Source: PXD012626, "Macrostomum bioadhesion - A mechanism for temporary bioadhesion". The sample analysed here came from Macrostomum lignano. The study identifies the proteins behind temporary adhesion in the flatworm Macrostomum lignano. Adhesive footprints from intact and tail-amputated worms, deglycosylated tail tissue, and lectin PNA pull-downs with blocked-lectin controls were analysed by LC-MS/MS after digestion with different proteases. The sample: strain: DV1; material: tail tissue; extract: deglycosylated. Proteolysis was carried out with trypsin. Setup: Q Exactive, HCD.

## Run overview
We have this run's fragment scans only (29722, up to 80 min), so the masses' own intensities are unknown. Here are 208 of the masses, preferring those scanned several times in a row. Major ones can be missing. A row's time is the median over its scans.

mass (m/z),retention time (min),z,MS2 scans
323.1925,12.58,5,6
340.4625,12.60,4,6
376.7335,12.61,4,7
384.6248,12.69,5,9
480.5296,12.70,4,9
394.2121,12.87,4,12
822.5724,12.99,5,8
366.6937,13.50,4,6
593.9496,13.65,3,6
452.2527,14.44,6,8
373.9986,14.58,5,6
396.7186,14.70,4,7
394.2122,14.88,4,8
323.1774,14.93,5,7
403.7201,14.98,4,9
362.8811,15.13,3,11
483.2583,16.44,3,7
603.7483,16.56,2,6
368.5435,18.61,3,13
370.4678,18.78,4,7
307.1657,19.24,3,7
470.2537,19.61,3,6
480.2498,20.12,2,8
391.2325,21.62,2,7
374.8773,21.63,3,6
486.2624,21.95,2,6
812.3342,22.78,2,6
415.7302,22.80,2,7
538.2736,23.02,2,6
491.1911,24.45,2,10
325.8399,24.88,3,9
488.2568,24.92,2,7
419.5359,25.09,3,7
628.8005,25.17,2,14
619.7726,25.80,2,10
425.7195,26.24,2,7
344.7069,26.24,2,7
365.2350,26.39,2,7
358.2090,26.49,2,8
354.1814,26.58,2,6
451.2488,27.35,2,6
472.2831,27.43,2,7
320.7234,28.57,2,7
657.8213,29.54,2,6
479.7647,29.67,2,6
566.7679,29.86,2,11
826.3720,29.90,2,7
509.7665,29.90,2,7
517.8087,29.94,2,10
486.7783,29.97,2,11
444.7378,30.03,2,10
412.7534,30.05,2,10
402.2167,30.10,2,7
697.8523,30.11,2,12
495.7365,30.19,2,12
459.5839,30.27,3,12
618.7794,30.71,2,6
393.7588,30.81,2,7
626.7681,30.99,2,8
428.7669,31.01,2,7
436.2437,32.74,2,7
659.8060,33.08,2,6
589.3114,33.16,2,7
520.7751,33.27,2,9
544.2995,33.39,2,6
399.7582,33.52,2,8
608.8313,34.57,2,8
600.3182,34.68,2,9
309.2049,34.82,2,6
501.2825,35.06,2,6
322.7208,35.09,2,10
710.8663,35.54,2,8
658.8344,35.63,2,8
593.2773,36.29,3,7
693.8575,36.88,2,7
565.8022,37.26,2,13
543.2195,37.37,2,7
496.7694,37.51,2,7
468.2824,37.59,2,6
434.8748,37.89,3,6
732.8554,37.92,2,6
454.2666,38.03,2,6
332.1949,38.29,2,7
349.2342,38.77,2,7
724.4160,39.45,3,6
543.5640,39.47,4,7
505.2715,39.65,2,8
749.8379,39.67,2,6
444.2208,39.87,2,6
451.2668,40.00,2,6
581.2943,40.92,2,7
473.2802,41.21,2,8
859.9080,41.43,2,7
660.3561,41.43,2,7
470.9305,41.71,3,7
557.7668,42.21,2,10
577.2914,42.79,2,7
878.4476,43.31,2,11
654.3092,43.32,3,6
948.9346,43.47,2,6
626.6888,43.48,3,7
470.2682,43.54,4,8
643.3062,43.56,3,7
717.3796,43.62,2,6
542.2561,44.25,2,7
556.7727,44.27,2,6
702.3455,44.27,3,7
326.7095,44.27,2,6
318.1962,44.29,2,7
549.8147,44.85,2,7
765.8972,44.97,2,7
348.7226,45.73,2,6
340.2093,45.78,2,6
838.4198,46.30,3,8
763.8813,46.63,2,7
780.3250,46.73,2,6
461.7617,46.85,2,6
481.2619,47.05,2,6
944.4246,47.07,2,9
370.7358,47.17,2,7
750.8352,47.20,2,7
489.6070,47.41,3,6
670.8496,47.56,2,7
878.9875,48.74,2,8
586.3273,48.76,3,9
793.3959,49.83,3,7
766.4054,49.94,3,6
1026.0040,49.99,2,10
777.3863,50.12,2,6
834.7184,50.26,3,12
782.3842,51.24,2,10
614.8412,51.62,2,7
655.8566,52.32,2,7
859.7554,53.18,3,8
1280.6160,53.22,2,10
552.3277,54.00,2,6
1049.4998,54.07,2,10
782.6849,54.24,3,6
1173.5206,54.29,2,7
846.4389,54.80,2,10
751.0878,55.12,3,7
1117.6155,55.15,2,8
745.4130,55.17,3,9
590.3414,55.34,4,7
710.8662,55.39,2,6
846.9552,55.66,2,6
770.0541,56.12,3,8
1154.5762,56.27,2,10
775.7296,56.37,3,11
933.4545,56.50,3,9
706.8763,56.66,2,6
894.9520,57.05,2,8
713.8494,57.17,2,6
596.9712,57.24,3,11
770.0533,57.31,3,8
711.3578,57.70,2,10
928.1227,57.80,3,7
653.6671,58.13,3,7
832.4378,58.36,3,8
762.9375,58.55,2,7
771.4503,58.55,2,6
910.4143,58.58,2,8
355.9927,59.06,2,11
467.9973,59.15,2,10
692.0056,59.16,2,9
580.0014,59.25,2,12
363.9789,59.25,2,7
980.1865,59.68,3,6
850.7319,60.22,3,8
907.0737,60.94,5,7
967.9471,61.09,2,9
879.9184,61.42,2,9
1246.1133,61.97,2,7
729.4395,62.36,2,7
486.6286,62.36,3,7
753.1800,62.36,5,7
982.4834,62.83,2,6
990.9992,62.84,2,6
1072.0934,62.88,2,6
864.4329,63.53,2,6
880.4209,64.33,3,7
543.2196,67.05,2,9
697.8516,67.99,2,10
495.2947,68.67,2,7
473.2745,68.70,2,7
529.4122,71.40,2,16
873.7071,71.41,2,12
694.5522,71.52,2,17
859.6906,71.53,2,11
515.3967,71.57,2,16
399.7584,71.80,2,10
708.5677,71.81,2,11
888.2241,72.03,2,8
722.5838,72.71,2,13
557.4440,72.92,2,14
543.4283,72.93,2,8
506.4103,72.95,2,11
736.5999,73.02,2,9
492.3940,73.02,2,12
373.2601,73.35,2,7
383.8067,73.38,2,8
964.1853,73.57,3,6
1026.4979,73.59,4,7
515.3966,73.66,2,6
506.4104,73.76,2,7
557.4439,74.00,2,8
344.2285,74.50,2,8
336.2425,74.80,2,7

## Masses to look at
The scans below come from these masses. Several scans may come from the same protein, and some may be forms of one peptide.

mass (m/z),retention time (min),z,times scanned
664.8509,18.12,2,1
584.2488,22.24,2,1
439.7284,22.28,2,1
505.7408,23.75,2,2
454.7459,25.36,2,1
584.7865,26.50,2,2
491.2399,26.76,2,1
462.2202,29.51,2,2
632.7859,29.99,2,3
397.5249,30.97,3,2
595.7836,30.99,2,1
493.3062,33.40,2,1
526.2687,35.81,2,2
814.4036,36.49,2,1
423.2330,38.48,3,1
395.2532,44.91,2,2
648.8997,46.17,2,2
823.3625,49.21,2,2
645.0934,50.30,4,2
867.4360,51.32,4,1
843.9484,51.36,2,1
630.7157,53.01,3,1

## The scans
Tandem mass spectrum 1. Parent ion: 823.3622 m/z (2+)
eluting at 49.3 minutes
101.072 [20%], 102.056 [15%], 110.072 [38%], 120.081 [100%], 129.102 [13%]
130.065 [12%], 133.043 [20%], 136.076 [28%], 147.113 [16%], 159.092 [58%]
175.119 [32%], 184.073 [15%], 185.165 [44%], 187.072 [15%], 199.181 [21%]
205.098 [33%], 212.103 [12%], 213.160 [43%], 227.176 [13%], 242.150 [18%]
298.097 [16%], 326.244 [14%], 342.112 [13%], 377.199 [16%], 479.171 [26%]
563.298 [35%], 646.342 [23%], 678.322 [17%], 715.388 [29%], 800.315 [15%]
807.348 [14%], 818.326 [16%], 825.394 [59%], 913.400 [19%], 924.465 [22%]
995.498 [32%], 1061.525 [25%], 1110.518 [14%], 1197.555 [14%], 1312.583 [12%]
Leading candidate: FGEDSDAVFDSVMAR, probability 99%
From: SH3 domain-containing protein (BOX15_Mlig018154g1, A0A267GU25)
Annotation:
101.072 [20%] = none, 102.056 [15%] = Imm-E, 110.072 [38%] = none, 120.081 [100%] = Imm-F, 129.102 [13%] = none
130.065 [12%] = none, 133.043 [20%] = none, 136.076 [28%] = none, 147.113 [16%] = none, 159.092 [58%] = none
175.119 [32%] = y1, 184.073 [15%] = none, 185.165 [44%] = none, 187.072 [15%] = none, 199.181 [21%] = none
205.098 [33%] = b2, 212.103 [12%] = none, 213.160 [43%] = none, 227.176 [13%] = none, 242.150 [18%] = none
298.097 [16%] = none, 326.244 [14%] = none, 342.112 [13%] = none, 377.199 [16%] = y3, 479.171 [26%] = none
563.298 [35%] = y5, 646.342 [23%] = none, 678.322 [17%] = y6, 715.388 [29%] = none, 800.315 [15%] = none
807.348 [14%] = none, 818.326 [16%] = none, 825.394 [59%] = y7, 913.400 [19%] = none, 924.465 [22%] = y8
995.498 [32%] = y9, 1061.525 [25%] = none, 1110.518 [14%] = y10, 1197.555 [14%] = y11, 1312.583 [12%] = y12

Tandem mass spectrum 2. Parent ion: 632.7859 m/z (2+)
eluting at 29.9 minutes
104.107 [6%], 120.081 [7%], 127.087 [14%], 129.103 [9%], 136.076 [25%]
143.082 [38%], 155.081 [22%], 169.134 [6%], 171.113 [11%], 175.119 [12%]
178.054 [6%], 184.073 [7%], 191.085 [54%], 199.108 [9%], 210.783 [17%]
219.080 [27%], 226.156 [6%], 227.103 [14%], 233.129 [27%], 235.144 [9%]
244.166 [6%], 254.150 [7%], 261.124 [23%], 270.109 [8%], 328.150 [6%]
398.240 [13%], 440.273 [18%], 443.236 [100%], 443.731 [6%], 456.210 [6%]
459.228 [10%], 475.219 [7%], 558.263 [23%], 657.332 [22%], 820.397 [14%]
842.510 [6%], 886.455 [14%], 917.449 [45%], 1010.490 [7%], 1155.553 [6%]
Leading candidate: SMEPYVDPNGR, probability 99%
From: SH3 domain-containing protein (BOX15_Mlig018154g1, A0A267GU25)
Annotation:
104.107 [6%] = none, 120.081 [7%] = none, 127.087 [14%] = none, 129.103 [9%] = none, 136.076 [25%] = Imm-Y
143.082 [38%] = none, 155.081 [22%] = none, 169.134 [6%] = none, 171.113 [11%] = none, 175.119 [12%] = y1
178.054 [6%] = none, 184.073 [7%] = none, 191.085 [54%] = a2, 199.108 [9%] = int. EP-CO, 210.783 [17%] = none
219.080 [27%] = b2, 226.156 [6%] = none, 227.103 [14%] = int. EP, 233.129 [27%] = int. PY-CO, 235.144 [9%] = none
244.166 [6%] = none, 254.150 [7%] = none, 261.124 [23%] = int. PY, 270.109 [8%] = none, 328.150 [6%] = none
398.240 [13%] = none, 440.273 [18%] = none, 443.236 [100%] = y4, 443.731 [6%] = none, 456.210 [6%] = none
459.228 [10%] = y8^2, 475.219 [7%] = int. PYVD, 558.263 [23%] = y5, 657.332 [22%] = y6, 820.397 [14%] = y7
842.510 [6%] = none, 886.455 [14%] = none, 917.449 [45%] = y8, 1010.490 [7%] = none, 1155.553 [6%] = none

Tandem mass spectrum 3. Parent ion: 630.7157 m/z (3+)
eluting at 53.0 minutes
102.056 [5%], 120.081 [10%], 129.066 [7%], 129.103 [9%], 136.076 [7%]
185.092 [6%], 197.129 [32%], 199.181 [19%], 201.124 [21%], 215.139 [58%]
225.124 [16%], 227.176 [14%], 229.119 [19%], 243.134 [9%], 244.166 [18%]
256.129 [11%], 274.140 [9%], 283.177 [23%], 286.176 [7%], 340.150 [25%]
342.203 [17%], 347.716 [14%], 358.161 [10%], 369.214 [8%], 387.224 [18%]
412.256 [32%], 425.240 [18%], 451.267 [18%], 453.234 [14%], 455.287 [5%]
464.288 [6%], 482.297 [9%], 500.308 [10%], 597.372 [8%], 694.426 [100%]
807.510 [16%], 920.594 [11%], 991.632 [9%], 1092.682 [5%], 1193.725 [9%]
Leading candidate: EIDILITTALIPGKPAPK, probability 99%
From: NAD(P) transhydrogenase, mitochondrial (BOX15_Mlig031306g1, A0A267GWT1)
Annotation:
102.056 [5%] = a1, 120.081 [10%] = none, 129.066 [7%] = none, 129.103 [9%] = y1-H2O, 136.076 [7%] = none
185.092 [6%] = none, 197.129 [32%] = none, 199.181 [19%] = int. IL-CO, 201.124 [21%] = int. ID-CO, 215.139 [58%] = a2
225.124 [16%] = b2-H2O, 227.176 [14%] = int. IL, 229.119 [19%] = int. ID, 243.134 [9%] = b2, 244.166 [18%] = y2
256.129 [11%] = int. TTA-H2O, 274.140 [9%] = int. TTA, 283.177 [23%] = int. PGK, 286.176 [7%] = int. TAL, 340.150 [25%] = b3-H2O
342.203 [17%] = int. IDI, 347.716 [14%] = y7^2, 358.161 [10%] = b3, 369.214 [8%] = none, 387.224 [18%] = int. ITTA
412.256 [32%] = y4, 425.240 [18%] = none, 451.267 [18%] = int. PGKPA, 453.234 [14%] = b4-H2O, 455.287 [5%] = int. IDIL
464.288 [6%] = none, 482.297 [9%] = none, 500.308 [10%] = none, 597.372 [8%] = y6, 694.426 [100%] = y7
807.510 [16%] = y8, 920.594 [11%] = y9, 991.632 [9%] = y10, 1092.682 [5%] = y11, 1193.725 [9%] = y12

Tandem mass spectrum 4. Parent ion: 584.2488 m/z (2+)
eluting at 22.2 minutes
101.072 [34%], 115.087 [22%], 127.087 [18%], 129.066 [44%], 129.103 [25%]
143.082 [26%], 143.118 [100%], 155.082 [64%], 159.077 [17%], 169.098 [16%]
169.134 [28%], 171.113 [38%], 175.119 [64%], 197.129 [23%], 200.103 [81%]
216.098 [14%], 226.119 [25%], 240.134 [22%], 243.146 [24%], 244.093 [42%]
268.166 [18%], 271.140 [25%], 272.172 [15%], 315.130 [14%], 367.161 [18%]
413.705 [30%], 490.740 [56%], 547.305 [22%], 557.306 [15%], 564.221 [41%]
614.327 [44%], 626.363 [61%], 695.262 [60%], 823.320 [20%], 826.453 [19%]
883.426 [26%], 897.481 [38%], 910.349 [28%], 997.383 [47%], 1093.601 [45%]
Leading candidate: GLSSQMNC(cam)DR, probability 99%
From: RRM domain-containing protein (A0A1I8IVY7)
Annotation:
101.072 [34%] = Imm-Q, 115.087 [22%] = none, 127.087 [18%] = none, 129.066 [44%] = none, 129.103 [25%] = none
143.082 [26%] = none, 143.118 [100%] = a2, 155.082 [64%] = none, 159.077 [17%] = none, 169.098 [16%] = none
169.134 [28%] = none, 171.113 [38%] = b2, 175.119 [64%] = y1, 197.129 [23%] = none, 200.103 [81%] = none
216.098 [14%] = none, 226.119 [25%] = none, 240.134 [22%] = b3-H2O, 243.146 [24%] = none, 244.093 [42%] = none
268.166 [18%] = none, 271.140 [25%] = none, 272.172 [15%] = none, 315.130 [14%] = none, 367.161 [18%] = none
413.705 [30%] = none, 490.740 [56%] = none, 547.305 [22%] = none, 557.306 [15%] = none, 564.221 [41%] = y4
614.327 [44%] = none, 626.363 [61%] = none, 695.262 [60%] = y5, 823.320 [20%] = y6, 826.453 [19%] = none
883.426 [26%] = none, 897.481 [38%] = none, 910.349 [28%] = y7, 997.383 [47%] = y8, 1093.601 [45%] = none

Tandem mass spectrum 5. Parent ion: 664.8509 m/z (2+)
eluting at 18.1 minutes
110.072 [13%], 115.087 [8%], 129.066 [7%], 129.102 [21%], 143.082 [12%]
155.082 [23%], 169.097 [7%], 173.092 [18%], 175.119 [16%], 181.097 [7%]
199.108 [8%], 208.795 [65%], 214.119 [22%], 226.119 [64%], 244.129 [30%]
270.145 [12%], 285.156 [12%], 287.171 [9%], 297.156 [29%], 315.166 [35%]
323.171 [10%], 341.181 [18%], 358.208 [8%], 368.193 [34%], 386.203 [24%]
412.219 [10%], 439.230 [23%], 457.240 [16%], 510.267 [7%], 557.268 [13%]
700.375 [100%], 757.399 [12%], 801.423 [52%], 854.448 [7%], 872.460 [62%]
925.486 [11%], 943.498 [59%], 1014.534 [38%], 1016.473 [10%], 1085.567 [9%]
Leading candidate: ATAAAAATPTAQQR, probability 99%
From: LEM domain-containing protein (BOX15_Mlig006813g1, A0A267EUI1)
Annotation:
110.072 [13%] = none, 115.087 [8%] = int. AA-CO, 129.066 [7%] = none, 129.102 [21%] = none, 143.082 [12%] = int. AA
155.082 [23%] = b2-H2O, 169.097 [7%] = none, 173.092 [18%] = b2, 175.119 [16%] = y1, 181.097 [7%] = int. TP-H2O
199.108 [8%] = int. TP, 208.795 [65%] = none, 214.119 [22%] = int. AAA, 226.119 [64%] = b3-H2O, 244.129 [30%] = b3
270.145 [12%] = int. ATP, 285.156 [12%] = int. AAAA, 287.171 [9%] = a4, 297.156 [29%] = b4-H2O, 315.166 [35%] = b4
323.171 [10%] = none, 341.181 [18%] = int. AATP, 358.208 [8%] = a5, 368.193 [34%] = b5-H2O, 386.203 [24%] = b5
412.219 [10%] = none, 439.230 [23%] = b6-H2O, 457.240 [16%] = b6, 510.267 [7%] = b7-H2O, 557.268 [13%] = none
700.375 [100%] = y6, 757.399 [12%] = none, 801.423 [52%] = y7, 854.448 [7%] = y8-H2O, 872.460 [62%] = y8
925.486 [11%] = y9-H2O, 943.498 [59%] = y9, 1014.534 [38%] = y10, 1016.473 [10%] = none, 1085.567 [9%] = y11

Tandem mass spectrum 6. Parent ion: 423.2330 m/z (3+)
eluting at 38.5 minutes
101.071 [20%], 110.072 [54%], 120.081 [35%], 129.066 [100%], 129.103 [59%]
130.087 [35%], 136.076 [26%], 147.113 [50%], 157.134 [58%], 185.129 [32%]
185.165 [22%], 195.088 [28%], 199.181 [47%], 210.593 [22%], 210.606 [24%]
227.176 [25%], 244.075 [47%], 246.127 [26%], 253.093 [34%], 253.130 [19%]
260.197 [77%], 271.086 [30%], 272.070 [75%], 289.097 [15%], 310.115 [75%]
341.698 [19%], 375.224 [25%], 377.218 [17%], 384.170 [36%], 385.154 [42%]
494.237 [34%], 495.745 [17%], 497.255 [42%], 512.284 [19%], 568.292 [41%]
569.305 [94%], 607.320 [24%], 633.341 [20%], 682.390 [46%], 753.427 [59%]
Leading candidate: QC(cam)LLALGHDLK, probability 99%
From: SH3 domain-containing protein (BOX15_Mlig018154g1, A0A267GU25)
Annotation:
101.071 [20%] = a1, 110.072 [54%] = Imm-H, 120.081 [35%] = none, 129.066 [100%] = none, 129.103 [59%] = y1-H2O
130.087 [35%] = y1-NH3, 136.076 [26%] = none, 147.113 [50%] = y1, 157.134 [58%] = int. LA-CO, 185.129 [32%] = int. LA
185.165 [22%] = none, 195.088 [28%] = int. GH, 199.181 [47%] = int. LL-CO, 210.593 [22%] = none, 210.606 [24%] = none
227.176 [25%] = int. LL, 244.075 [47%] = none, 246.127 [26%] = none, 253.093 [34%] = int. HD, 253.130 [19%] = none
260.197 [77%] = y2, 271.086 [30%] = b2-H2O, 272.070 [75%] = b2-NH3, 289.097 [15%] = b2, 310.115 [75%] = int. GHD
341.698 [19%] = y6^2, 375.224 [25%] = y3, 377.218 [17%] = y7^2, 384.170 [36%] = b3-H2O, 385.154 [42%] = b3-NH3
494.237 [34%] = none, 495.745 [17%] = b9-H2O^2, 497.255 [42%] = b4-H2O, 512.284 [19%] = y4, 568.292 [41%] = b5-H2O
569.305 [94%] = y5, 607.320 [24%] = none, 633.341 [20%] = none, 682.390 [46%] = y6, 753.427 [59%] = y7

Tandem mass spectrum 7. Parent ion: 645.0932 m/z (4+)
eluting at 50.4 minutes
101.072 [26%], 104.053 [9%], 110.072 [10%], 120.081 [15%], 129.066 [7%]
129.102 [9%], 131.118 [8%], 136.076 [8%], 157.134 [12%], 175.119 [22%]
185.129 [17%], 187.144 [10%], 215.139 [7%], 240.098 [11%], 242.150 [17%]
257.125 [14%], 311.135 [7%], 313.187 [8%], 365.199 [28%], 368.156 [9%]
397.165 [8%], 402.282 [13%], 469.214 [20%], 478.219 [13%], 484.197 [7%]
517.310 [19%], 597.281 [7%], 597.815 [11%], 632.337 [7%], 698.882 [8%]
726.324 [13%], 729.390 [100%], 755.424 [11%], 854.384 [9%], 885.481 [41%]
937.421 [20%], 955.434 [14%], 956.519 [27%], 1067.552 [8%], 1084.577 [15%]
Leading candidate: MQHSLEQTILALQQAGVPDDVKR, probability 99%
From: SH3 domain-containing protein (BOX15_Mlig018154g1, A0A267GU25)
Annotation:
101.072 [26%] = Imm-Q, 104.053 [9%] = Imm-M, 110.072 [10%] = Imm-H, 120.081 [15%] = none, 129.066 [7%] = int. AG
129.102 [9%] = none, 131.118 [8%] = none, 136.076 [8%] = none, 157.134 [12%] = int. LA-CO, 175.119 [22%] = y1
185.129 [17%] = int. LA, 187.144 [10%] = int. TI-CO, 215.139 [7%] = int. TI, 240.098 [11%] = none, 242.150 [17%] = int. LQ
257.125 [14%] = int. QQ, 311.135 [7%] = none, 313.187 [8%] = int. ALQ, 365.199 [28%] = y6^2, 368.156 [9%] = none
397.165 [8%] = b3, 402.282 [13%] = y3, 469.214 [20%] = b8-H2O^2, 478.219 [13%] = b8^2, 484.197 [7%] = b4
517.310 [19%] = y4, 597.281 [7%] = b5, 597.815 [11%] = y11-H2O^2, 632.337 [7%] = y5, 698.882 [8%] = y13^2
726.324 [13%] = b6, 729.390 [100%] = y6, 755.424 [11%] = y14^2, 854.384 [9%] = b7, 885.481 [41%] = y8
937.421 [20%] = b8-H2O, 955.434 [14%] = b8, 956.519 [27%] = y9, 1067.552 [8%] = y10-NH3, 1084.577 [15%] = y10

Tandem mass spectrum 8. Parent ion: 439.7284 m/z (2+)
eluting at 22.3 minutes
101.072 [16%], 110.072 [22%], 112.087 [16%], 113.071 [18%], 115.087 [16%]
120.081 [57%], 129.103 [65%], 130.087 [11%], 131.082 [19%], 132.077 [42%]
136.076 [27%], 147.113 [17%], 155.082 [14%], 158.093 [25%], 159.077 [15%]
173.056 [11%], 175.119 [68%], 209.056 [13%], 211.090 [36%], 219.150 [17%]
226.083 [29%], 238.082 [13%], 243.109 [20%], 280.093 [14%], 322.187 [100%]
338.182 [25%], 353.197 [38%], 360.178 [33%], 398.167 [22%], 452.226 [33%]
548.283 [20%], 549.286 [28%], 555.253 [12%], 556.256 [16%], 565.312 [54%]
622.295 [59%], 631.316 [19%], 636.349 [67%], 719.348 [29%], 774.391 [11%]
Leading candidate: NQALNYR, probability 99%
From: Charged multivesicular body protein 1b-2 (A0A1I8FCN5)
Annotation:
101.072 [16%] = Imm-Q, 110.072 [22%] = none, 112.087 [16%] = Imm-R-NH3, 113.071 [18%] = none, 115.087 [16%] = none
120.081 [57%] = none, 129.103 [65%] = none, 130.087 [11%] = none, 131.082 [19%] = none, 132.077 [42%] = none
136.076 [27%] = Imm-Y, 147.113 [17%] = none, 155.082 [14%] = none, 158.093 [25%] = y1-NH3, 159.077 [15%] = none
173.056 [11%] = none, 175.119 [68%] = y1, 209.056 [13%] = none, 211.090 [36%] = none, 219.150 [17%] = none
226.083 [29%] = b2-NH3, 238.082 [13%] = none, 243.109 [20%] = b2, 280.093 [14%] = none, 322.187 [100%] = none
338.182 [25%] = y2, 353.197 [38%] = none, 360.178 [33%] = none, 398.167 [22%] = none, 452.226 [33%] = y3
548.283 [20%] = y4-NH3, 549.286 [28%] = none, 555.253 [12%] = none, 556.256 [16%] = none, 565.312 [54%] = y4
622.295 [59%] = none, 631.316 [19%] = none, 636.349 [67%] = y5, 719.348 [29%] = none, 774.391 [11%] = none

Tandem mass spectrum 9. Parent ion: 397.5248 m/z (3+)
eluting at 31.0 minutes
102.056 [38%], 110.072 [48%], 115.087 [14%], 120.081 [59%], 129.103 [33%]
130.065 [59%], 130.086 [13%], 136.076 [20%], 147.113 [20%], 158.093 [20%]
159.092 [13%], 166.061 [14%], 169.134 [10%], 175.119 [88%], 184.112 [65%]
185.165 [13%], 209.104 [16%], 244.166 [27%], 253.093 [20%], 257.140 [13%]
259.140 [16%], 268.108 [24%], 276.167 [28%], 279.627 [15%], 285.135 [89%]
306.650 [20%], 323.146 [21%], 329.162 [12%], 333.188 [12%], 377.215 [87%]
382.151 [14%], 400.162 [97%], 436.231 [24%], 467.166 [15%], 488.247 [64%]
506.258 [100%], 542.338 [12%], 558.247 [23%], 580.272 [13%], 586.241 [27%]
Leading candidate: FHDWVETTR, probability 99%
From: SH3 domain-containing protein (BOX15_Mlig018154g1, A0A267GU25)
Annotation:
102.056 [38%] = Imm-E, 110.072 [48%] = Imm-H, 115.087 [14%] = none, 120.081 [59%] = Imm-F, 129.103 [33%] = none
130.065 [59%] = none, 130.086 [13%] = none, 136.076 [20%] = none, 147.113 [20%] = none, 158.093 [20%] = y1-NH3
159.092 [13%] = Imm-W, 166.061 [14%] = none, 169.134 [10%] = none, 175.119 [88%] = y1, 184.112 [65%] = none
185.165 [13%] = none, 209.104 [16%] = none, 244.166 [27%] = none, 253.093 [20%] = int. HD, 257.140 [13%] = a2
259.140 [16%] = y2-NH3, 268.108 [24%] = none, 276.167 [28%] = y2, 279.627 [15%] = none, 285.135 [89%] = b2
306.650 [20%] = none, 323.146 [21%] = none, 329.162 [12%] = none, 333.188 [12%] = none, 377.215 [87%] = y3
382.151 [14%] = b3-H2O, 400.162 [97%] = b3, 436.231 [24%] = none, 467.166 [15%] = none, 488.247 [64%] = y4-H2O
506.258 [100%] = y4, 542.338 [12%] = none, 558.247 [23%] = a4, 580.272 [13%] = none, 586.241 [27%] = b4

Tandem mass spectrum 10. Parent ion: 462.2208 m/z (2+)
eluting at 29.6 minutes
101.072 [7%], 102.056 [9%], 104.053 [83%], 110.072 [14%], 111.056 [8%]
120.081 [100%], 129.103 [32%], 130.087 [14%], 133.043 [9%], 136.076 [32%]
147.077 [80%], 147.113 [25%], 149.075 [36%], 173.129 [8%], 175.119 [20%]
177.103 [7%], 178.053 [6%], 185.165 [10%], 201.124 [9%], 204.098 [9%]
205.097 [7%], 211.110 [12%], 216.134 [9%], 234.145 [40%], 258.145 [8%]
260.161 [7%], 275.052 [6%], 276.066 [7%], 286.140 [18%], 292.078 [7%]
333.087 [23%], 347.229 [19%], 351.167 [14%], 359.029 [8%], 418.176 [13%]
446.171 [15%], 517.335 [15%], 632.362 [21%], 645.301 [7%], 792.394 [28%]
Leading candidate: MC(cam)DGLLSK, probability 99%
From: NAD(P) transhydrogenase, mitochondrial (BOX15_Mlig031306g1, A0A267GWT1)
Annotation:
101.072 [7%] = none, 102.056 [9%] = none, 104.053 [83%] = Imm-M, 110.072 [14%] = none, 111.056 [8%] = none
120.081 [100%] = none, 129.103 [32%] = y1-H2O, 130.087 [14%] = y1-NH3, 133.043 [9%] = Imm-C(cam), 136.076 [32%] = none
147.077 [80%] = none, 147.113 [25%] = y1, 149.075 [36%] = none, 173.129 [8%] = none, 175.119 [20%] = none
177.103 [7%] = none, 178.053 [6%] = none, 185.165 [10%] = none, 201.124 [9%] = none, 204.098 [9%] = none
205.097 [7%] = none, 211.110 [12%] = none, 216.134 [9%] = y2-H2O, 234.145 [40%] = y2, 258.145 [8%] = none
260.161 [7%] = none, 275.052 [6%] = none, 276.066 [7%] = none, 286.140 [18%] = int. DGL, 292.078 [7%] = b2
333.087 [23%] = int. C(cam)DG, 347.229 [19%] = y3, 351.167 [14%] = none, 359.029 [8%] = none, 418.176 [13%] = none
446.171 [15%] = int. C(cam)DGL, 517.335 [15%] = y5, 632.362 [21%] = y6, 645.301 [7%] = none, 792.394 [28%] = y7

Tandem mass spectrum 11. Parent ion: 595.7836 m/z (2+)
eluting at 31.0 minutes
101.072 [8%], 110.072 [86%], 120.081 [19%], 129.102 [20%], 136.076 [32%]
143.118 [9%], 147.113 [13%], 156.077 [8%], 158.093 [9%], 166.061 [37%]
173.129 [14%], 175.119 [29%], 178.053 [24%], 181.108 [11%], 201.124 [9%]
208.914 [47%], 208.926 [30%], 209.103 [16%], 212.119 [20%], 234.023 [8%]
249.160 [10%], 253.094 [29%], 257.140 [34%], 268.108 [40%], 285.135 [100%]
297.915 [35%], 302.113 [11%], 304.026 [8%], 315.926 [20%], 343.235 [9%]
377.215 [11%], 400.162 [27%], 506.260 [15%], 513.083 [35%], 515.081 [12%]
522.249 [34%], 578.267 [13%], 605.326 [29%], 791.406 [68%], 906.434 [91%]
Same neutral mass as scan 9, in a different charge state and at about the same time. The peaks in common include scan 9's b2, b3, y1, y3 and y4.
Leading candidate: FHDWVETTR, probability 99%
From: SH3 domain-containing protein (BOX15_Mlig018154g1, A0A267GU25)
Annotation:
101.072 [8%] = none, 110.072 [86%] = Imm-H, 120.081 [19%] = Imm-F, 129.102 [20%] = none, 136.076 [32%] = none
143.118 [9%] = none, 147.113 [13%] = none, 156.077 [8%] = none, 158.093 [9%] = y1-NH3, 166.061 [37%] = none
173.129 [14%] = none, 175.119 [29%] = y1, 178.053 [24%] = none, 181.108 [11%] = none, 201.124 [9%] = none
208.914 [47%] = none, 208.926 [30%] = none, 209.103 [16%] = none, 212.119 [20%] = none, 234.023 [8%] = none
249.160 [10%] = none, 253.094 [29%] = int. HD, 257.140 [34%] = a2, 268.108 [40%] = none, 285.135 [100%] = b2
297.915 [35%] = none, 302.113 [11%] = int. DW, 304.026 [8%] = none, 315.926 [20%] = none, 343.235 [9%] = none
377.215 [11%] = y3, 400.162 [27%] = b3, 506.260 [15%] = y4, 513.083 [35%] = none, 515.081 [12%] = none
522.249 [34%] = y8^2, 578.267 [13%] = none, 605.326 [29%] = y5, 791.406 [68%] = y6, 906.434 [91%] = y7

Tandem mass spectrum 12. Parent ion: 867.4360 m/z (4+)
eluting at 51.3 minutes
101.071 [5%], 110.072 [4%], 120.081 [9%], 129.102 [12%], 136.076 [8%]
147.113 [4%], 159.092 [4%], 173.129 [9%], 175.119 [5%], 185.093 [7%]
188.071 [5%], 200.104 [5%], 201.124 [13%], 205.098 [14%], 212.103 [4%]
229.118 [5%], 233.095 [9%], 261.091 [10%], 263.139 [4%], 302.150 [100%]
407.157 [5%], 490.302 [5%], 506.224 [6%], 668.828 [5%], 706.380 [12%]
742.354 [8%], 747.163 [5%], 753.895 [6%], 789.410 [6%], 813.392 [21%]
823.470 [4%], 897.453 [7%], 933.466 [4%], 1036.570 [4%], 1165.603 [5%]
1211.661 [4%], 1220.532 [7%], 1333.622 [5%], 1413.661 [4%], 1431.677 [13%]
Leading candidate: EMVESMKPGSVVVDLASEAGGNIETTKPGELYK at M+1, probability 90%
From: NAD(P) transhydrogenase, mitochondrial (BOX15_Mlig031306g1, A0A267GWT1)
Annotation:
101.071 [5%] = none, 110.072 [4%] = none, 120.081 [9%] = none, 129.102 [12%] = y1-H2O, 136.076 [8%] = Imm-Y
147.113 [4%] = y1, 159.092 [4%] = none, 173.129 [9%] = none, 175.119 [5%] = none, 185.093 [7%] = none
188.071 [5%] = none, 200.104 [5%] = none, 201.124 [13%] = none, 205.098 [14%] = none, 212.103 [4%] = none
229.118 [5%] = none, 233.095 [9%] = a2, 261.091 [10%] = b2, 263.139 [4%] = none, 302.150 [100%] = none
407.157 [5%] = none, 490.302 [5%] = none, 506.224 [6%] = none, 668.828 [5%] = none, 706.380 [12%] = y6
742.354 [8%] = none, 747.163 [5%] = none, 753.895 [6%] = y14^2, 789.410 [6%] = y15^2, 813.392 [21%] = none
823.470 [4%] = none, 897.453 [7%] = y17^2, 933.466 [4%] = none, 1036.570 [4%] = y9, 1165.603 [5%] = y10
1211.661 [4%] = none, 1220.532 [7%] = none, 1333.622 [5%] = none, 1413.661 [4%] = none, 1431.677 [13%] = none

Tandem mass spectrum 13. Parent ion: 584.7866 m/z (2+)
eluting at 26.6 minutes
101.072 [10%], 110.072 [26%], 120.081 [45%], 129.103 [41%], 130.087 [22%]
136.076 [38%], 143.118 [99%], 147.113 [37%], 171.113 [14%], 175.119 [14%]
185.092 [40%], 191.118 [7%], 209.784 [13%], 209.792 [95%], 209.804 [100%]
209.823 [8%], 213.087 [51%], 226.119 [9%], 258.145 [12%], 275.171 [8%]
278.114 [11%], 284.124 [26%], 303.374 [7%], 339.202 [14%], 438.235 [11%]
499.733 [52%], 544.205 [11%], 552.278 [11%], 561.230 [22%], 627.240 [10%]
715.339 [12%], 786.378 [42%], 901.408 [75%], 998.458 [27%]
Leading candidate: AVPDAYNYQK, probability 99%
From: SH3 domain-containing protein (BOX15_Mlig018154g1, A0A267GU25)
Annotation:
101.072 [10%] = Imm-Q, 110.072 [26%] = none, 120.081 [45%] = none, 129.103 [41%] = y1-H2O, 130.087 [22%] = y1-NH3
136.076 [38%] = Imm-Y, 143.118 [99%] = a2, 147.113 [37%] = y1, 171.113 [14%] = b2, 175.119 [14%] = none
185.092 [40%] = int. PD-CO, 191.118 [7%] = none, 209.784 [13%] = none, 209.792 [95%] = none, 209.804 [100%] = none
209.823 [8%] = none, 213.087 [51%] = int. PD, 226.119 [9%] = none, 258.145 [12%] = y2-NH3, 275.171 [8%] = y2
278.114 [11%] = int. YN, 284.124 [26%] = int. PDA, 303.374 [7%] = none, 339.202 [14%] = none, 438.235 [11%] = y3
499.733 [52%] = y8^2, 544.205 [11%] = none, 552.278 [11%] = y4, 561.230 [22%] = int. PDAYN, 627.240 [10%] = none
715.339 [12%] = y5, 786.378 [42%] = y6, 901.408 [75%] = y7, 998.458 [27%] = y8

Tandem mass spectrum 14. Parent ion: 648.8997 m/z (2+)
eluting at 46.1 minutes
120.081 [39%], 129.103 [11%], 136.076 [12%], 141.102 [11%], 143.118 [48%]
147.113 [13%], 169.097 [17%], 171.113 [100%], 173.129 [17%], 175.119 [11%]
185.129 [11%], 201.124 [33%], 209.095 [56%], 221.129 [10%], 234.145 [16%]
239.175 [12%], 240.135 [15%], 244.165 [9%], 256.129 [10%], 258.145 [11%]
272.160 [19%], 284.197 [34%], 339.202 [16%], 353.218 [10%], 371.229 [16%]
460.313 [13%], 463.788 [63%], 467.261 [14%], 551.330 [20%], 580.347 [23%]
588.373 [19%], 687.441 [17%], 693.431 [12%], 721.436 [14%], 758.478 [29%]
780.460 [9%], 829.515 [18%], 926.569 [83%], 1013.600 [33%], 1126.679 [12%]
Leading candidate: VALSPAAVQLLSK, probability 99%
From: NAD(P) transhydrogenase, mitochondrial (BOX15_Mlig031306g1, A0A267GWT1)
Annotation:
120.081 [39%] = none, 129.103 [11%] = y1-H2O, 136.076 [12%] = none, 141.102 [11%] = int. PA-CO, 143.118 [48%] = a2
147.113 [13%] = y1, 169.097 [17%] = int. PA, 171.113 [100%] = b2, 173.129 [17%] = int. LS-CO, 175.119 [11%] = none
185.129 [11%] = int. AL, 201.124 [33%] = int. LS, 209.095 [56%] = none, 221.129 [10%] = none, 234.145 [16%] = y2
239.175 [12%] = none, 240.135 [15%] = int. PAA, 244.165 [9%] = none, 256.129 [10%] = int. SPA, 258.145 [11%] = none
272.160 [19%] = int. ALS, 284.197 [34%] = b3, 339.202 [16%] = int. PAAV, 353.218 [10%] = b4-H2O, 371.229 [16%] = b4
460.313 [13%] = y4, 463.788 [63%] = y9^2, 467.261 [14%] = int. PAAVQ, 551.330 [20%] = none, 580.347 [23%] = int. PAAVQL
588.373 [19%] = y5, 687.441 [17%] = y6, 693.431 [12%] = none, 721.436 [14%] = none, 758.478 [29%] = y7
780.460 [9%] = none, 829.515 [18%] = y8, 926.569 [83%] = y9, 1013.600 [33%] = y10, 1126.679 [12%] = y11

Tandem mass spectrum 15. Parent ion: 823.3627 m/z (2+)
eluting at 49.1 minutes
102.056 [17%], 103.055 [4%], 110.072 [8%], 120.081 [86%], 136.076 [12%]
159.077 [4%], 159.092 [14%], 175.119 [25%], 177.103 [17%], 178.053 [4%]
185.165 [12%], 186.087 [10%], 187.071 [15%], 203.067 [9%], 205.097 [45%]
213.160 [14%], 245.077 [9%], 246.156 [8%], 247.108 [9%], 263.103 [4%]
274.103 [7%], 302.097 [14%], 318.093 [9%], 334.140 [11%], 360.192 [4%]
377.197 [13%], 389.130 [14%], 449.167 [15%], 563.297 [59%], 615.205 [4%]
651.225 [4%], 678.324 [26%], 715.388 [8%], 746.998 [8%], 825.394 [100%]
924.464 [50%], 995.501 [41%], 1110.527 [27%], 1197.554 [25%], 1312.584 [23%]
The same precursor as scan 1 and at about the same time. Shared peaks include that scan's y5, y6, y7, y8, y9, y10, y11 and y12.
Leading candidate: FGEDSDAVFDSVMAR, probability 99%
From: SH3 domain-containing protein (BOX15_Mlig018154g1, A0A267GU25)
Annotation:
102.056 [17%] = Imm-E, 103.055 [4%] = none, 110.072 [8%] = none, 120.081 [86%] = Imm-F, 136.076 [12%] = none
159.077 [4%] = int. GE-CO, 159.092 [14%] = none, 175.119 [25%] = y1, 177.103 [17%] = a2, 178.053 [4%] = none
185.165 [12%] = none, 186.087 [10%] = none, 187.071 [15%] = int. GE, 203.067 [9%] = int. DS, 205.097 [45%] = b2
213.160 [14%] = none, 245.077 [9%] = int. ED, 246.156 [8%] = y2, 247.108 [9%] = none, 263.103 [4%] = int. FD
274.103 [7%] = int. SDA, 302.097 [14%] = int. GED, 318.093 [9%] = int. DSD, 334.140 [11%] = b3, 360.192 [4%] = none
377.197 [13%] = y3, 389.130 [14%] = int. GEDS, 449.167 [15%] = b4, 563.297 [59%] = y5, 615.205 [4%] = none
651.225 [4%] = b6, 678.324 [26%] = y6, 715.388 [8%] = none, 746.998 [8%] = none, 825.394 [100%] = y7
924.464 [50%] = y8, 995.501 [41%] = y9, 1110.527 [27%] = y10, 1197.554 [25%] = y11, 1312.584 [23%] = y12

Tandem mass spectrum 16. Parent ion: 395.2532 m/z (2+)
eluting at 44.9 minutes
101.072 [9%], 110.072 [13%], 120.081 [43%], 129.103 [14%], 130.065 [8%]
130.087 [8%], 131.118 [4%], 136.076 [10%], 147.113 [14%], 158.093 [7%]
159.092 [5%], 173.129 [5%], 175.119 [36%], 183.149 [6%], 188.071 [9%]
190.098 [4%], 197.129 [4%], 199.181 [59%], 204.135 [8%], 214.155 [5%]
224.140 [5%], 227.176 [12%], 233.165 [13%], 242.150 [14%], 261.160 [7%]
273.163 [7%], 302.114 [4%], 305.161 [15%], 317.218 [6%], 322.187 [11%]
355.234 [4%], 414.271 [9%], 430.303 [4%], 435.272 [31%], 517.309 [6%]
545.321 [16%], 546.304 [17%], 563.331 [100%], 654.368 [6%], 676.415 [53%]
Leading candidate: IIAGIFR, probability 70%
From: Cytochrome b561 domain-containing protein (A0A1I8JL70), if the peptide is right
Annotation:
101.072 [9%] = none, 110.072 [13%] = none, 120.081 [43%] = Imm-F, 129.103 [14%] = none, 130.065 [8%] = none
130.087 [8%] = none, 131.118 [4%] = none, 136.076 [10%] = none, 147.113 [14%] = none, 158.093 [7%] = y1-NH3
159.092 [5%] = none, 173.129 [5%] = none, 175.119 [36%] = y1, 183.149 [6%] = none, 188.071 [9%] = none
190.098 [4%] = none, 197.129 [4%] = none, 199.181 [59%] = a2, 204.135 [8%] = none, 214.155 [5%] = none
224.140 [5%] = none, 227.176 [12%] = b2, 233.165 [13%] = int. IF-CO, 242.150 [14%] = int. IAG, 261.160 [7%] = int. IF
273.163 [7%] = none, 302.114 [4%] = none, 305.161 [15%] = y2-NH3, 317.218 [6%] = none, 322.187 [11%] = y2
355.234 [4%] = b4, 414.271 [9%] = none, 430.303 [4%] = none, 435.272 [31%] = y3, 517.309 [6%] = none
545.321 [16%] = none, 546.304 [17%] = y5-NH3, 563.331 [100%] = y5, 654.368 [6%] = none, 676.415 [53%] = y6

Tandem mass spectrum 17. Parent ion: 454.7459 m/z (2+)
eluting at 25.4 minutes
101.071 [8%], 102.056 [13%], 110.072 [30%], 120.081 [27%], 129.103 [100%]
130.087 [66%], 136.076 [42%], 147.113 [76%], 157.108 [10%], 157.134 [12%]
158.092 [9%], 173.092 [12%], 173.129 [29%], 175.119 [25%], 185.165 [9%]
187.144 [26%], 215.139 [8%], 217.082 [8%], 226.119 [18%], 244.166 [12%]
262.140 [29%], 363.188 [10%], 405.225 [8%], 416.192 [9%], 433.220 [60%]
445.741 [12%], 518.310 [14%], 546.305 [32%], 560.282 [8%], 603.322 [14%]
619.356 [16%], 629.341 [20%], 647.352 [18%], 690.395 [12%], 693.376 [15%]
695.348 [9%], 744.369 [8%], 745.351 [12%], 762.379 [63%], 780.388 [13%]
Leading candidate: RFELTDK, probability 99%
From: Cytochrome b561 domain-containing protein (A0A1I8JL70)
Annotation:
101.071 [8%] = none, 102.056 [13%] = Imm-E, 110.072 [30%] = none, 120.081 [27%] = Imm-F, 129.103 [100%] = y1-H2O
130.087 [66%] = y1-NH3, 136.076 [42%] = none, 147.113 [76%] = y1, 157.108 [10%] = none, 157.134 [12%] = none
158.092 [9%] = none, 173.092 [12%] = none, 173.129 [29%] = none, 175.119 [25%] = none, 185.165 [9%] = none
187.144 [26%] = int. LT-CO, 215.139 [8%] = int. LT, 217.082 [8%] = int. TD, 226.119 [18%] = none, 244.166 [12%] = none
262.140 [29%] = y2, 363.188 [10%] = y3, 405.225 [8%] = a3, 416.192 [9%] = b3-NH3, 433.220 [60%] = b3
445.741 [12%] = precursor-H2O^2, 518.310 [14%] = a4, 546.305 [32%] = b4, 560.282 [8%] = none, 603.322 [14%] = none
619.356 [16%] = a5, 629.341 [20%] = b5-H2O, 647.352 [18%] = b5, 690.395 [12%] = none, 693.376 [15%] = none
695.348 [9%] = none, 744.369 [8%] = b6-H2O, 745.351 [12%] = b6-NH3, 762.379 [63%] = b6, 780.388 [13%] = none

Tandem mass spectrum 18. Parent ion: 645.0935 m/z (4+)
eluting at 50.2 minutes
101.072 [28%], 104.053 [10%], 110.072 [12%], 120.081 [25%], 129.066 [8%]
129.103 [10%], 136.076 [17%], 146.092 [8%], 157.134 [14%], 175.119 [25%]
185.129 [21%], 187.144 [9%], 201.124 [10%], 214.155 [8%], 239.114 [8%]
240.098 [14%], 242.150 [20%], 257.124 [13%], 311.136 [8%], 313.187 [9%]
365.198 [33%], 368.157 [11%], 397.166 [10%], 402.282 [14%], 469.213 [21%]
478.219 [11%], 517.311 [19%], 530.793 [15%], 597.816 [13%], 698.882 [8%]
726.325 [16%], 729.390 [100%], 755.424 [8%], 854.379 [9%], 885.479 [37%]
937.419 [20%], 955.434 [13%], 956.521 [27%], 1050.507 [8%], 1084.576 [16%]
Same precursor as scan 7 and at about the same time. Recurring here: scan 7's y4, y6, y6^2, y8, y9, y10, y13^2 and y14^2.
Leading candidate: MQHSLEQTILALQQAGVPDDVKR, probability 99%
From: SH3 domain-containing protein (BOX15_Mlig018154g1, A0A267GU25)
Annotation:
101.072 [28%] = Imm-Q, 104.053 [10%] = Imm-M, 110.072 [12%] = Imm-H, 120.081 [25%] = none, 129.066 [8%] = int. AG
129.103 [10%] = none, 136.076 [17%] = none, 146.092 [8%] = none, 157.134 [14%] = int. LA-CO, 175.119 [25%] = y1
185.129 [21%] = int. LA, 187.144 [9%] = none, 201.124 [10%] = int. SL, 214.155 [8%] = int. LQ-CO, 239.114 [8%] = none
240.098 [14%] = none, 242.150 [20%] = int. LQ, 257.124 [13%] = int. QQ, 311.136 [8%] = none, 313.187 [9%] = int. ALQ
365.198 [33%] = y6^2, 368.157 [11%] = none, 397.166 [10%] = b3, 402.282 [14%] = y3, 469.213 [21%] = b8-H2O^2
478.219 [11%] = b8^2, 517.311 [19%] = y4, 530.793 [15%] = none, 597.816 [13%] = y11-H2O^2, 698.882 [8%] = y13^2
726.325 [16%] = b6, 729.390 [100%] = y6, 755.424 [8%] = y14^2, 854.379 [9%] = b7, 885.479 [37%] = y8
937.419 [20%] = b8-H2O, 955.434 [13%] = b8, 956.521 [27%] = y9, 1050.507 [8%] = b9-H2O, 1084.576 [16%] = y10

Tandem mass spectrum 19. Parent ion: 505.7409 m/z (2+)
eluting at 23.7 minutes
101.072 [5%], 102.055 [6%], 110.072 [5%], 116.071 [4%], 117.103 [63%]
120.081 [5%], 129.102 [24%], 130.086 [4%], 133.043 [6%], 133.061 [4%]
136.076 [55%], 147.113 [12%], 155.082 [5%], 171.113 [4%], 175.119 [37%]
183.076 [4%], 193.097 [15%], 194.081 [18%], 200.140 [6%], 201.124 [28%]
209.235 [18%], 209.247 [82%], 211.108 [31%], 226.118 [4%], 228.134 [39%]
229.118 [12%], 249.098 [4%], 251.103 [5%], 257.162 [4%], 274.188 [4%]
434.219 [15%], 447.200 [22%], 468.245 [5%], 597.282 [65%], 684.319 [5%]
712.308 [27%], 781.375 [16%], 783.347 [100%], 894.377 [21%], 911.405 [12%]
Leading candidate: VQADYC(cam)VR, probability 99%
From: SH3 domain-containing protein (BOX15_Mlig018154g1, A0A267GU25)
Annotation:
101.072 [5%] = Imm-Q, 102.055 [6%] = none, 110.072 [5%] = none, 116.071 [4%] = none, 117.103 [63%] = none
120.081 [5%] = none, 129.102 [24%] = none, 130.086 [4%] = none, 133.043 [6%] = Imm-C(cam), 133.061 [4%] = none
136.076 [55%] = Imm-Y, 147.113 [12%] = none, 155.082 [5%] = none, 171.113 [4%] = none, 175.119 [37%] = y1
183.076 [4%] = none, 193.097 [15%] = none, 194.081 [18%] = none, 200.140 [6%] = a2, 201.124 [28%] = none
209.235 [18%] = none, 209.247 [82%] = none, 211.108 [31%] = b2-NH3, 226.118 [4%] = none, 228.134 [39%] = b2
229.118 [12%] = none, 249.098 [4%] = none, 251.103 [5%] = none, 257.162 [4%] = y2-NH3, 274.188 [4%] = y2
434.219 [15%] = y3, 447.200 [22%] = y7-H2O^2, 468.245 [5%] = none, 597.282 [65%] = y4, 684.319 [5%] = none
712.308 [27%] = y5, 781.375 [16%] = none, 783.347 [100%] = y6, 894.377 [21%] = y7-NH3, 911.405 [12%] = y7

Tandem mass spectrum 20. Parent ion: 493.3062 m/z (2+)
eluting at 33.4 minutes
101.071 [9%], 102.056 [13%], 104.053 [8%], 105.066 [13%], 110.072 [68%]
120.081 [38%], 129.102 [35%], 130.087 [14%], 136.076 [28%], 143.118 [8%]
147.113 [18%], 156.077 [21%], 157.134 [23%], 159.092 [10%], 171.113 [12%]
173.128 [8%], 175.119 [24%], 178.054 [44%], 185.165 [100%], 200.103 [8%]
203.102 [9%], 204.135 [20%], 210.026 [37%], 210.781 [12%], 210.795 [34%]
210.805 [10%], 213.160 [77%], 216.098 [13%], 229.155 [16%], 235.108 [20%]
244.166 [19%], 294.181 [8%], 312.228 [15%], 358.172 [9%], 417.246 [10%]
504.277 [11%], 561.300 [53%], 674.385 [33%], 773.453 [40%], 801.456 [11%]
Leading candidate: IVVIGSGGVGK, probability 50% or LVVLGSGGVGK, probability 50%
The sequence fits with Ile and with Leu.
From: Small monomeric GTPase (A0A1I8H3S9)
Annotation (first sequence):
101.071 [9%] = none, 102.056 [13%] = none, 104.053 [8%] = none, 105.066 [13%] = none, 110.072 [68%] = none
120.081 [38%] = none, 129.102 [35%] = y1-H2O, 130.087 [14%] = y1-NH3, 136.076 [28%] = none, 143.118 [8%] = int. IG-CO
147.113 [18%] = y1, 156.077 [21%] = none, 157.134 [23%] = none, 159.092 [10%] = none, 171.113 [12%] = int. IG
173.128 [8%] = none, 175.119 [24%] = none, 178.054 [44%] = none, 185.165 [100%] = a2, 200.103 [8%] = none
203.102 [9%] = none, 204.135 [20%] = y2, 210.026 [37%] = none, 210.781 [12%] = none, 210.795 [34%] = none
210.805 [10%] = none, 213.160 [77%] = b2, 216.098 [13%] = none, 229.155 [16%] = none, 235.108 [20%] = none
244.166 [19%] = none, 294.181 [8%] = none, 312.228 [15%] = b3, 358.172 [9%] = none, 417.246 [10%] = y5
504.277 [11%] = y6, 561.300 [53%] = y7, 674.385 [33%] = y8, 773.453 [40%] = y9, 801.456 [11%] = none

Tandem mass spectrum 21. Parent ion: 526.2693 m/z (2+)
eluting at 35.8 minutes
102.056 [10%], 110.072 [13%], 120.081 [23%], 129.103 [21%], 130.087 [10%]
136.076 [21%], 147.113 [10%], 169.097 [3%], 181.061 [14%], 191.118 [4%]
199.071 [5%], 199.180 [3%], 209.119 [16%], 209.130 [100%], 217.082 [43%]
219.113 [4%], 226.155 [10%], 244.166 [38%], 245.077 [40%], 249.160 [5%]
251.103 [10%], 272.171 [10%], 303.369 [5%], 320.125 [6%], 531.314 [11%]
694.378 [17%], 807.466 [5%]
Leading candidate: DELYSSLPK, probability 95%
From: SH3 domain-containing protein (BOX15_Mlig018154g1, A0A267GU25)
Annotation:
102.056 [10%] = Imm-E, 110.072 [13%] = none, 120.081 [23%] = none, 129.103 [21%] = y1-H2O, 130.087 [10%] = y1-NH3
136.076 [21%] = Imm-Y, 147.113 [10%] = y1, 169.097 [3%] = none, 181.061 [14%] = none, 191.118 [4%] = none
199.071 [5%] = none, 199.180 [3%] = none, 209.119 [16%] = none, 209.130 [100%] = none, 217.082 [43%] = a2
219.113 [4%] = none, 226.155 [10%] = y2-H2O, 244.166 [38%] = y2, 245.077 [40%] = b2, 249.160 [5%] = none
251.103 [10%] = int. YS, 272.171 [10%] = none, 303.369 [5%] = none, 320.125 [6%] = none, 531.314 [11%] = y5
694.378 [17%] = y6, 807.466 [5%] = y7

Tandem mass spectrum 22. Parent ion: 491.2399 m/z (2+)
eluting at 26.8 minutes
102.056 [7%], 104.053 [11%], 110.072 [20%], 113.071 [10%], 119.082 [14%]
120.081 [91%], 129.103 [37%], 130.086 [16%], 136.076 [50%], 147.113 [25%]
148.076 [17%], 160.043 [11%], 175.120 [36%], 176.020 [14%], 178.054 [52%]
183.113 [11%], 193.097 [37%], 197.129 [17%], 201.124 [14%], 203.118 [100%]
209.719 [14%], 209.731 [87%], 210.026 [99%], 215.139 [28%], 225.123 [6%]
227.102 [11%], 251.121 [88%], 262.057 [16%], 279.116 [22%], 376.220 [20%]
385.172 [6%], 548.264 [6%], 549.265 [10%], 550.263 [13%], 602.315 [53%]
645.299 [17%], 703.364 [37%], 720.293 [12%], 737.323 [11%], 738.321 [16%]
Leading candidate: FMTPESAAK, probability 99%
From: RRM domain-containing protein (A0A1I8IVY7)
Annotation:
102.056 [7%] = Imm-E, 104.053 [11%] = Imm-M, 110.072 [20%] = none, 113.071 [10%] = none, 119.082 [14%] = none
120.081 [91%] = Imm-F, 129.103 [37%] = y1-H2O, 130.086 [16%] = y1-NH3, 136.076 [50%] = none, 147.113 [25%] = y1
148.076 [17%] = none, 160.043 [11%] = none, 175.120 [36%] = none, 176.020 [14%] = none, 178.054 [52%] = none
183.113 [11%] = none, 193.097 [37%] = none, 197.129 [17%] = none, 201.124 [14%] = y2-NH3, 203.118 [100%] = none
209.719 [14%] = none, 209.731 [87%] = none, 210.026 [99%] = none, 215.139 [28%] = none, 225.123 [6%] = none
227.102 [11%] = none, 251.121 [88%] = a2, 262.057 [16%] = none, 279.116 [22%] = b2, 376.220 [20%] = y4
385.172 [6%] = int. PESA, 548.264 [6%] = none, 549.265 [10%] = none, 550.263 [13%] = none, 602.315 [53%] = y6
645.299 [17%] = none, 703.364 [37%] = y7, 720.293 [12%] = none, 737.323 [11%] = none, 738.321 [16%] = none

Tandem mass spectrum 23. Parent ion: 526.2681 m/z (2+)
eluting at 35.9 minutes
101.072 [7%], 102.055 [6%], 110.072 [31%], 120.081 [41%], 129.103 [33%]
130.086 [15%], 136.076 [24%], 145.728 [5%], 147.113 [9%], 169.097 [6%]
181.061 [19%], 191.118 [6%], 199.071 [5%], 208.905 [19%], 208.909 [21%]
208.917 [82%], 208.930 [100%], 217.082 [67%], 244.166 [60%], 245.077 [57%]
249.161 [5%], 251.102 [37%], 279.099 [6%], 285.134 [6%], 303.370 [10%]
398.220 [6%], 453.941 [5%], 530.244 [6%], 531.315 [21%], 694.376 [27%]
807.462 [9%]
The same precursor as scan 21 and at about the same time. Shared peaks include that scan's b2, y1, y2, y5, y6 and y7.
Leading candidate: DELYSSLPK, probability 90%
From: SH3 domain-containing protein (BOX15_Mlig018154g1, A0A267GU25)
Annotation:
101.072 [7%] = none, 102.055 [6%] = Imm-E, 110.072 [31%] = none, 120.081 [41%] = none, 129.103 [33%] = y1-H2O
130.086 [15%] = y1-NH3, 136.076 [24%] = Imm-Y, 145.728 [5%] = none, 147.113 [9%] = y1, 169.097 [6%] = none
181.061 [19%] = none, 191.118 [6%] = none, 199.071 [5%] = none, 208.905 [19%] = none, 208.909 [21%] = none
208.917 [82%] = none, 208.930 [100%] = none, 217.082 [67%] = a2, 244.166 [60%] = y2, 245.077 [57%] = b2
249.161 [5%] = none, 251.102 [37%] = none, 279.099 [6%] = none, 285.134 [6%] = none, 303.370 [10%] = none
398.220 [6%] = none, 453.941 [5%] = none, 530.244 [6%] = none, 531.315 [21%] = y5, 694.376 [27%] = y6
807.462 [9%] = y7

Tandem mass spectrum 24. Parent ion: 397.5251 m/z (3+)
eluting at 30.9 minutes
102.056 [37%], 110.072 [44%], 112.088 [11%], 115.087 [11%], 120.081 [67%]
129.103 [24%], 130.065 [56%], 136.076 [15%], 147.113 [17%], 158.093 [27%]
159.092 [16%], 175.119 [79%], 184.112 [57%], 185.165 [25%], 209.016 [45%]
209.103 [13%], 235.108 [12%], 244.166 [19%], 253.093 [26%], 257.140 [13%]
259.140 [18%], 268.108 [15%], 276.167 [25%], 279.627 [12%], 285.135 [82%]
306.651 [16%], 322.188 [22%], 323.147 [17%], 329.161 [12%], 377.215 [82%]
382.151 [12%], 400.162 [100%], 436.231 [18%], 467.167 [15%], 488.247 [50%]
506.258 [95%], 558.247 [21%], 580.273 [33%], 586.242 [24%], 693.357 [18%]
Same neutral mass as scan 11, at another charge and at about the same time. Shared peaks include scan 11's b2, b3, y1, y3 and y4.
Leading candidate: FHDWVETTR, probability 99%
From: SH3 domain-containing protein (BOX15_Mlig018154g1, A0A267GU25)
Annotation:
102.056 [37%] = Imm-E, 110.072 [44%] = Imm-H, 112.088 [11%] = Imm-R-NH3, 115.087 [11%] = none, 120.081 [67%] = Imm-F
129.103 [24%] = none, 130.065 [56%] = none, 136.076 [15%] = none, 147.113 [17%] = none, 158.093 [27%] = y1-NH3
159.092 [16%] = Imm-W, 175.119 [79%] = y1, 184.112 [57%] = none, 185.165 [25%] = none, 209.016 [45%] = none
209.103 [13%] = none, 235.108 [12%] = none, 244.166 [19%] = none, 253.093 [26%] = int. HD, 257.140 [13%] = a2
259.140 [18%] = y2-NH3, 268.108 [15%] = none, 276.167 [25%] = y2, 279.627 [12%] = none, 285.135 [82%] = b2
306.651 [16%] = none, 322.188 [22%] = none, 323.147 [17%] = none, 329.161 [12%] = none, 377.215 [82%] = y3
382.151 [12%] = b3-H2O, 400.162 [100%] = b3, 436.231 [18%] = none, 467.167 [15%] = none, 488.247 [50%] = y4-H2O
506.258 [95%] = y4, 558.247 [21%] = a4, 580.273 [33%] = none, 586.242 [24%] = b4, 693.357 [18%] = none

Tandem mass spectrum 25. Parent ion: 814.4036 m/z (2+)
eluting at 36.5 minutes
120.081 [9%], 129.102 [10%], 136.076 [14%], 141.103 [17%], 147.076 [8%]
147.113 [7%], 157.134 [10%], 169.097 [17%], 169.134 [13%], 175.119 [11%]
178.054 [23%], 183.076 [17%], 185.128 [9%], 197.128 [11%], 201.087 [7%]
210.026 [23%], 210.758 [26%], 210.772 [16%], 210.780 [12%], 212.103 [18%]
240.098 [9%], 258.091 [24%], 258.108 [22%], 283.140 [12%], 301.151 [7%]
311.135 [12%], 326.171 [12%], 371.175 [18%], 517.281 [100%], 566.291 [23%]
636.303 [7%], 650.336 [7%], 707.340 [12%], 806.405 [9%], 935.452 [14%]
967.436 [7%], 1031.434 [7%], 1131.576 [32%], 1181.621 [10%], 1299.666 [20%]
Leading candidate: EAGAPAPVEVAMQTEK, probability 99%
From: RRM domain-containing protein (A0A1I8IVY7)
Annotation:
120.081 [9%] = none, 129.102 [10%] = y1-H2O, 136.076 [14%] = none, 141.103 [17%] = none, 147.076 [8%] = none
147.113 [7%] = y1, 157.134 [10%] = none, 169.097 [17%] = none, 169.134 [13%] = none, 175.119 [11%] = none
178.054 [23%] = none, 183.076 [17%] = b2-H2O, 185.128 [9%] = none, 197.128 [11%] = none, 201.087 [7%] = b2
210.026 [23%] = none, 210.758 [26%] = none, 210.772 [16%] = none, 210.780 [12%] = none, 212.103 [18%] = none
240.098 [9%] = b3-H2O, 258.091 [24%] = none, 258.108 [22%] = b3, 283.140 [12%] = none, 301.151 [7%] = none
311.135 [12%] = b4-H2O, 326.171 [12%] = int. PVE, 371.175 [18%] = none, 517.281 [100%] = none, 566.291 [23%] = y10^2
636.303 [7%] = y5, 650.336 [7%] = y12^2, 707.340 [12%] = y6, 806.405 [9%] = y7, 935.452 [14%] = y8
967.436 [7%] = none, 1031.434 [7%] = none, 1131.576 [32%] = y10, 1181.621 [10%] = none, 1299.666 [20%] = y12

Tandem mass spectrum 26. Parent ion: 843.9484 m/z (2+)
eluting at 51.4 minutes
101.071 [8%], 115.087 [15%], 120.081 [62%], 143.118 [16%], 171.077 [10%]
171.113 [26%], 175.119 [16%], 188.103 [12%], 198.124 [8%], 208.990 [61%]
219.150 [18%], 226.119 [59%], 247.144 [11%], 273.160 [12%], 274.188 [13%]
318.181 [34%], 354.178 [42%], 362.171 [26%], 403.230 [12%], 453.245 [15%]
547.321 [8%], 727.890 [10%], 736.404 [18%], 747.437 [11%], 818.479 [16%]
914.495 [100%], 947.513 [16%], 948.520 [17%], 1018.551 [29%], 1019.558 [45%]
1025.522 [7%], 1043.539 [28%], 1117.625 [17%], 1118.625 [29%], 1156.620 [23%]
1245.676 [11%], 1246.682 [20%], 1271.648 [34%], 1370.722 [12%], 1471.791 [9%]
Leading candidate: unidentified
Seems to contain ions of: NTPQQVAEATVTALSR/2 at m/z 843.45, with y1 175.119, y5 547.321, y7 747.437, y8 818.479, y9 947.513, y10 1018.551, y11 1117.625, y12 1245.676

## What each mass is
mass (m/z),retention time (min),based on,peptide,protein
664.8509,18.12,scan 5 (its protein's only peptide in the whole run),ATAAAAATPTAQQR,LEM domain-containing protein (A0A267EUI1) (rests on one peptide)
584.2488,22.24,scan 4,GLSSQMNC(cam)DR,RRM domain-containing protein (A0A1I8IVY7)
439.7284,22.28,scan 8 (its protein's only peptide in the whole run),NQALNYR,Charged multivesicular body protein 1b-2 (A0A1I8FCN5) (rests on one peptide)
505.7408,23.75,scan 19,VQADYC(cam)VR,SH3 domain-containing protein (A0A267GU25)
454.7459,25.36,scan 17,RFELTDK,Cytochrome b561 domain-containing protein (A0A1I8JL70)
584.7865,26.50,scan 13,AVPDAYNYQK,SH3 domain-containing protein (A0A267GU25)
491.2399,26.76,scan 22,FMTPESAAK,RRM domain-containing protein (A0A1I8IVY7)
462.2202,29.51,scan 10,MC(cam)DGLLSK,"NAD(P) transhydrogenase, mitochondrial (A0A267GWT1)"
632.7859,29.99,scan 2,SMEPYVDPNGR,SH3 domain-containing protein (A0A267GU25)
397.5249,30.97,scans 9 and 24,FHDWVETTR,SH3 domain-containing protein (A0A267GU25)
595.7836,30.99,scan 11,FHDWVETTR,SH3 domain-containing protein (A0A267GU25)
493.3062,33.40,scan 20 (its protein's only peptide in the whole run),IVVIGSGGVGK (I or L uncertain),Small monomeric GTPase (A0A1I8H3S9) (rests on one peptide)
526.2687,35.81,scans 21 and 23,DELYSSLPK,SH3 domain-containing protein (A0A267GU25)
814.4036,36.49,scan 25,EAGAPAPVEVAMQTEK,RRM domain-containing protein (A0A1I8IVY7)
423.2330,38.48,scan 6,QC(cam)LLALGHDLK,SH3 domain-containing protein (A0A267GU25)
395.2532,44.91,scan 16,IIAGIFR (uncertain),"Cytochrome b561 domain-containing protein (A0A1I8JL70), if the peptide is right"
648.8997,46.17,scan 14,VALSPAAVQLLSK,"NAD(P) transhydrogenase, mitochondrial (A0A267GWT1)"
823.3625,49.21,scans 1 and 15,FGEDSDAVFDSVMAR,SH3 domain-containing protein (A0A267GU25)
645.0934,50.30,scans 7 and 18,MQHSLEQTILALQQAGVPDDVKR,SH3 domain-containing protein (A0A267GU25)
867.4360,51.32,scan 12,EMVESMKPGSVVVDLASEAGGNIETTKPGELYK at M+1,"NAD(P) transhydrogenase, mitochondrial (A0A267GWT1)"
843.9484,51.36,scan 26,unknown,-
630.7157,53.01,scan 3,EIDILITTALIPGKPAPK,"NAD(P) transhydrogenase, mitochondrial (A0A267GWT1)"

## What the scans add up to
- Scans 1, 2, 6, 7, 9, 11, 13, 15, 18, 19, 21, 23 and 24: 8 peptides of SH3 domain-containing protein (BOX15_Mlig018154g1, A0A267GU25). These scans cover residues 2165-2173, 2250-2272, 2296-2321 and 2371-2408 of its 2416 residues.
- Scans 3, 10, 12 and 14: 4 peptides of NAD(P) transhydrogenase, mitochondrial (BOX15_Mlig031306g1, A0A267GWT1). These scans cover residues 74-86, 306-323, 328-360 and 1063-1070 of its 1078 residues.
- Scans 4, 22 and 25: 3 peptides of RRM domain-containing protein (A0A1I8IVY7). These scans cover residues 197-206, 288-296 and 328-343 of its 770 residues.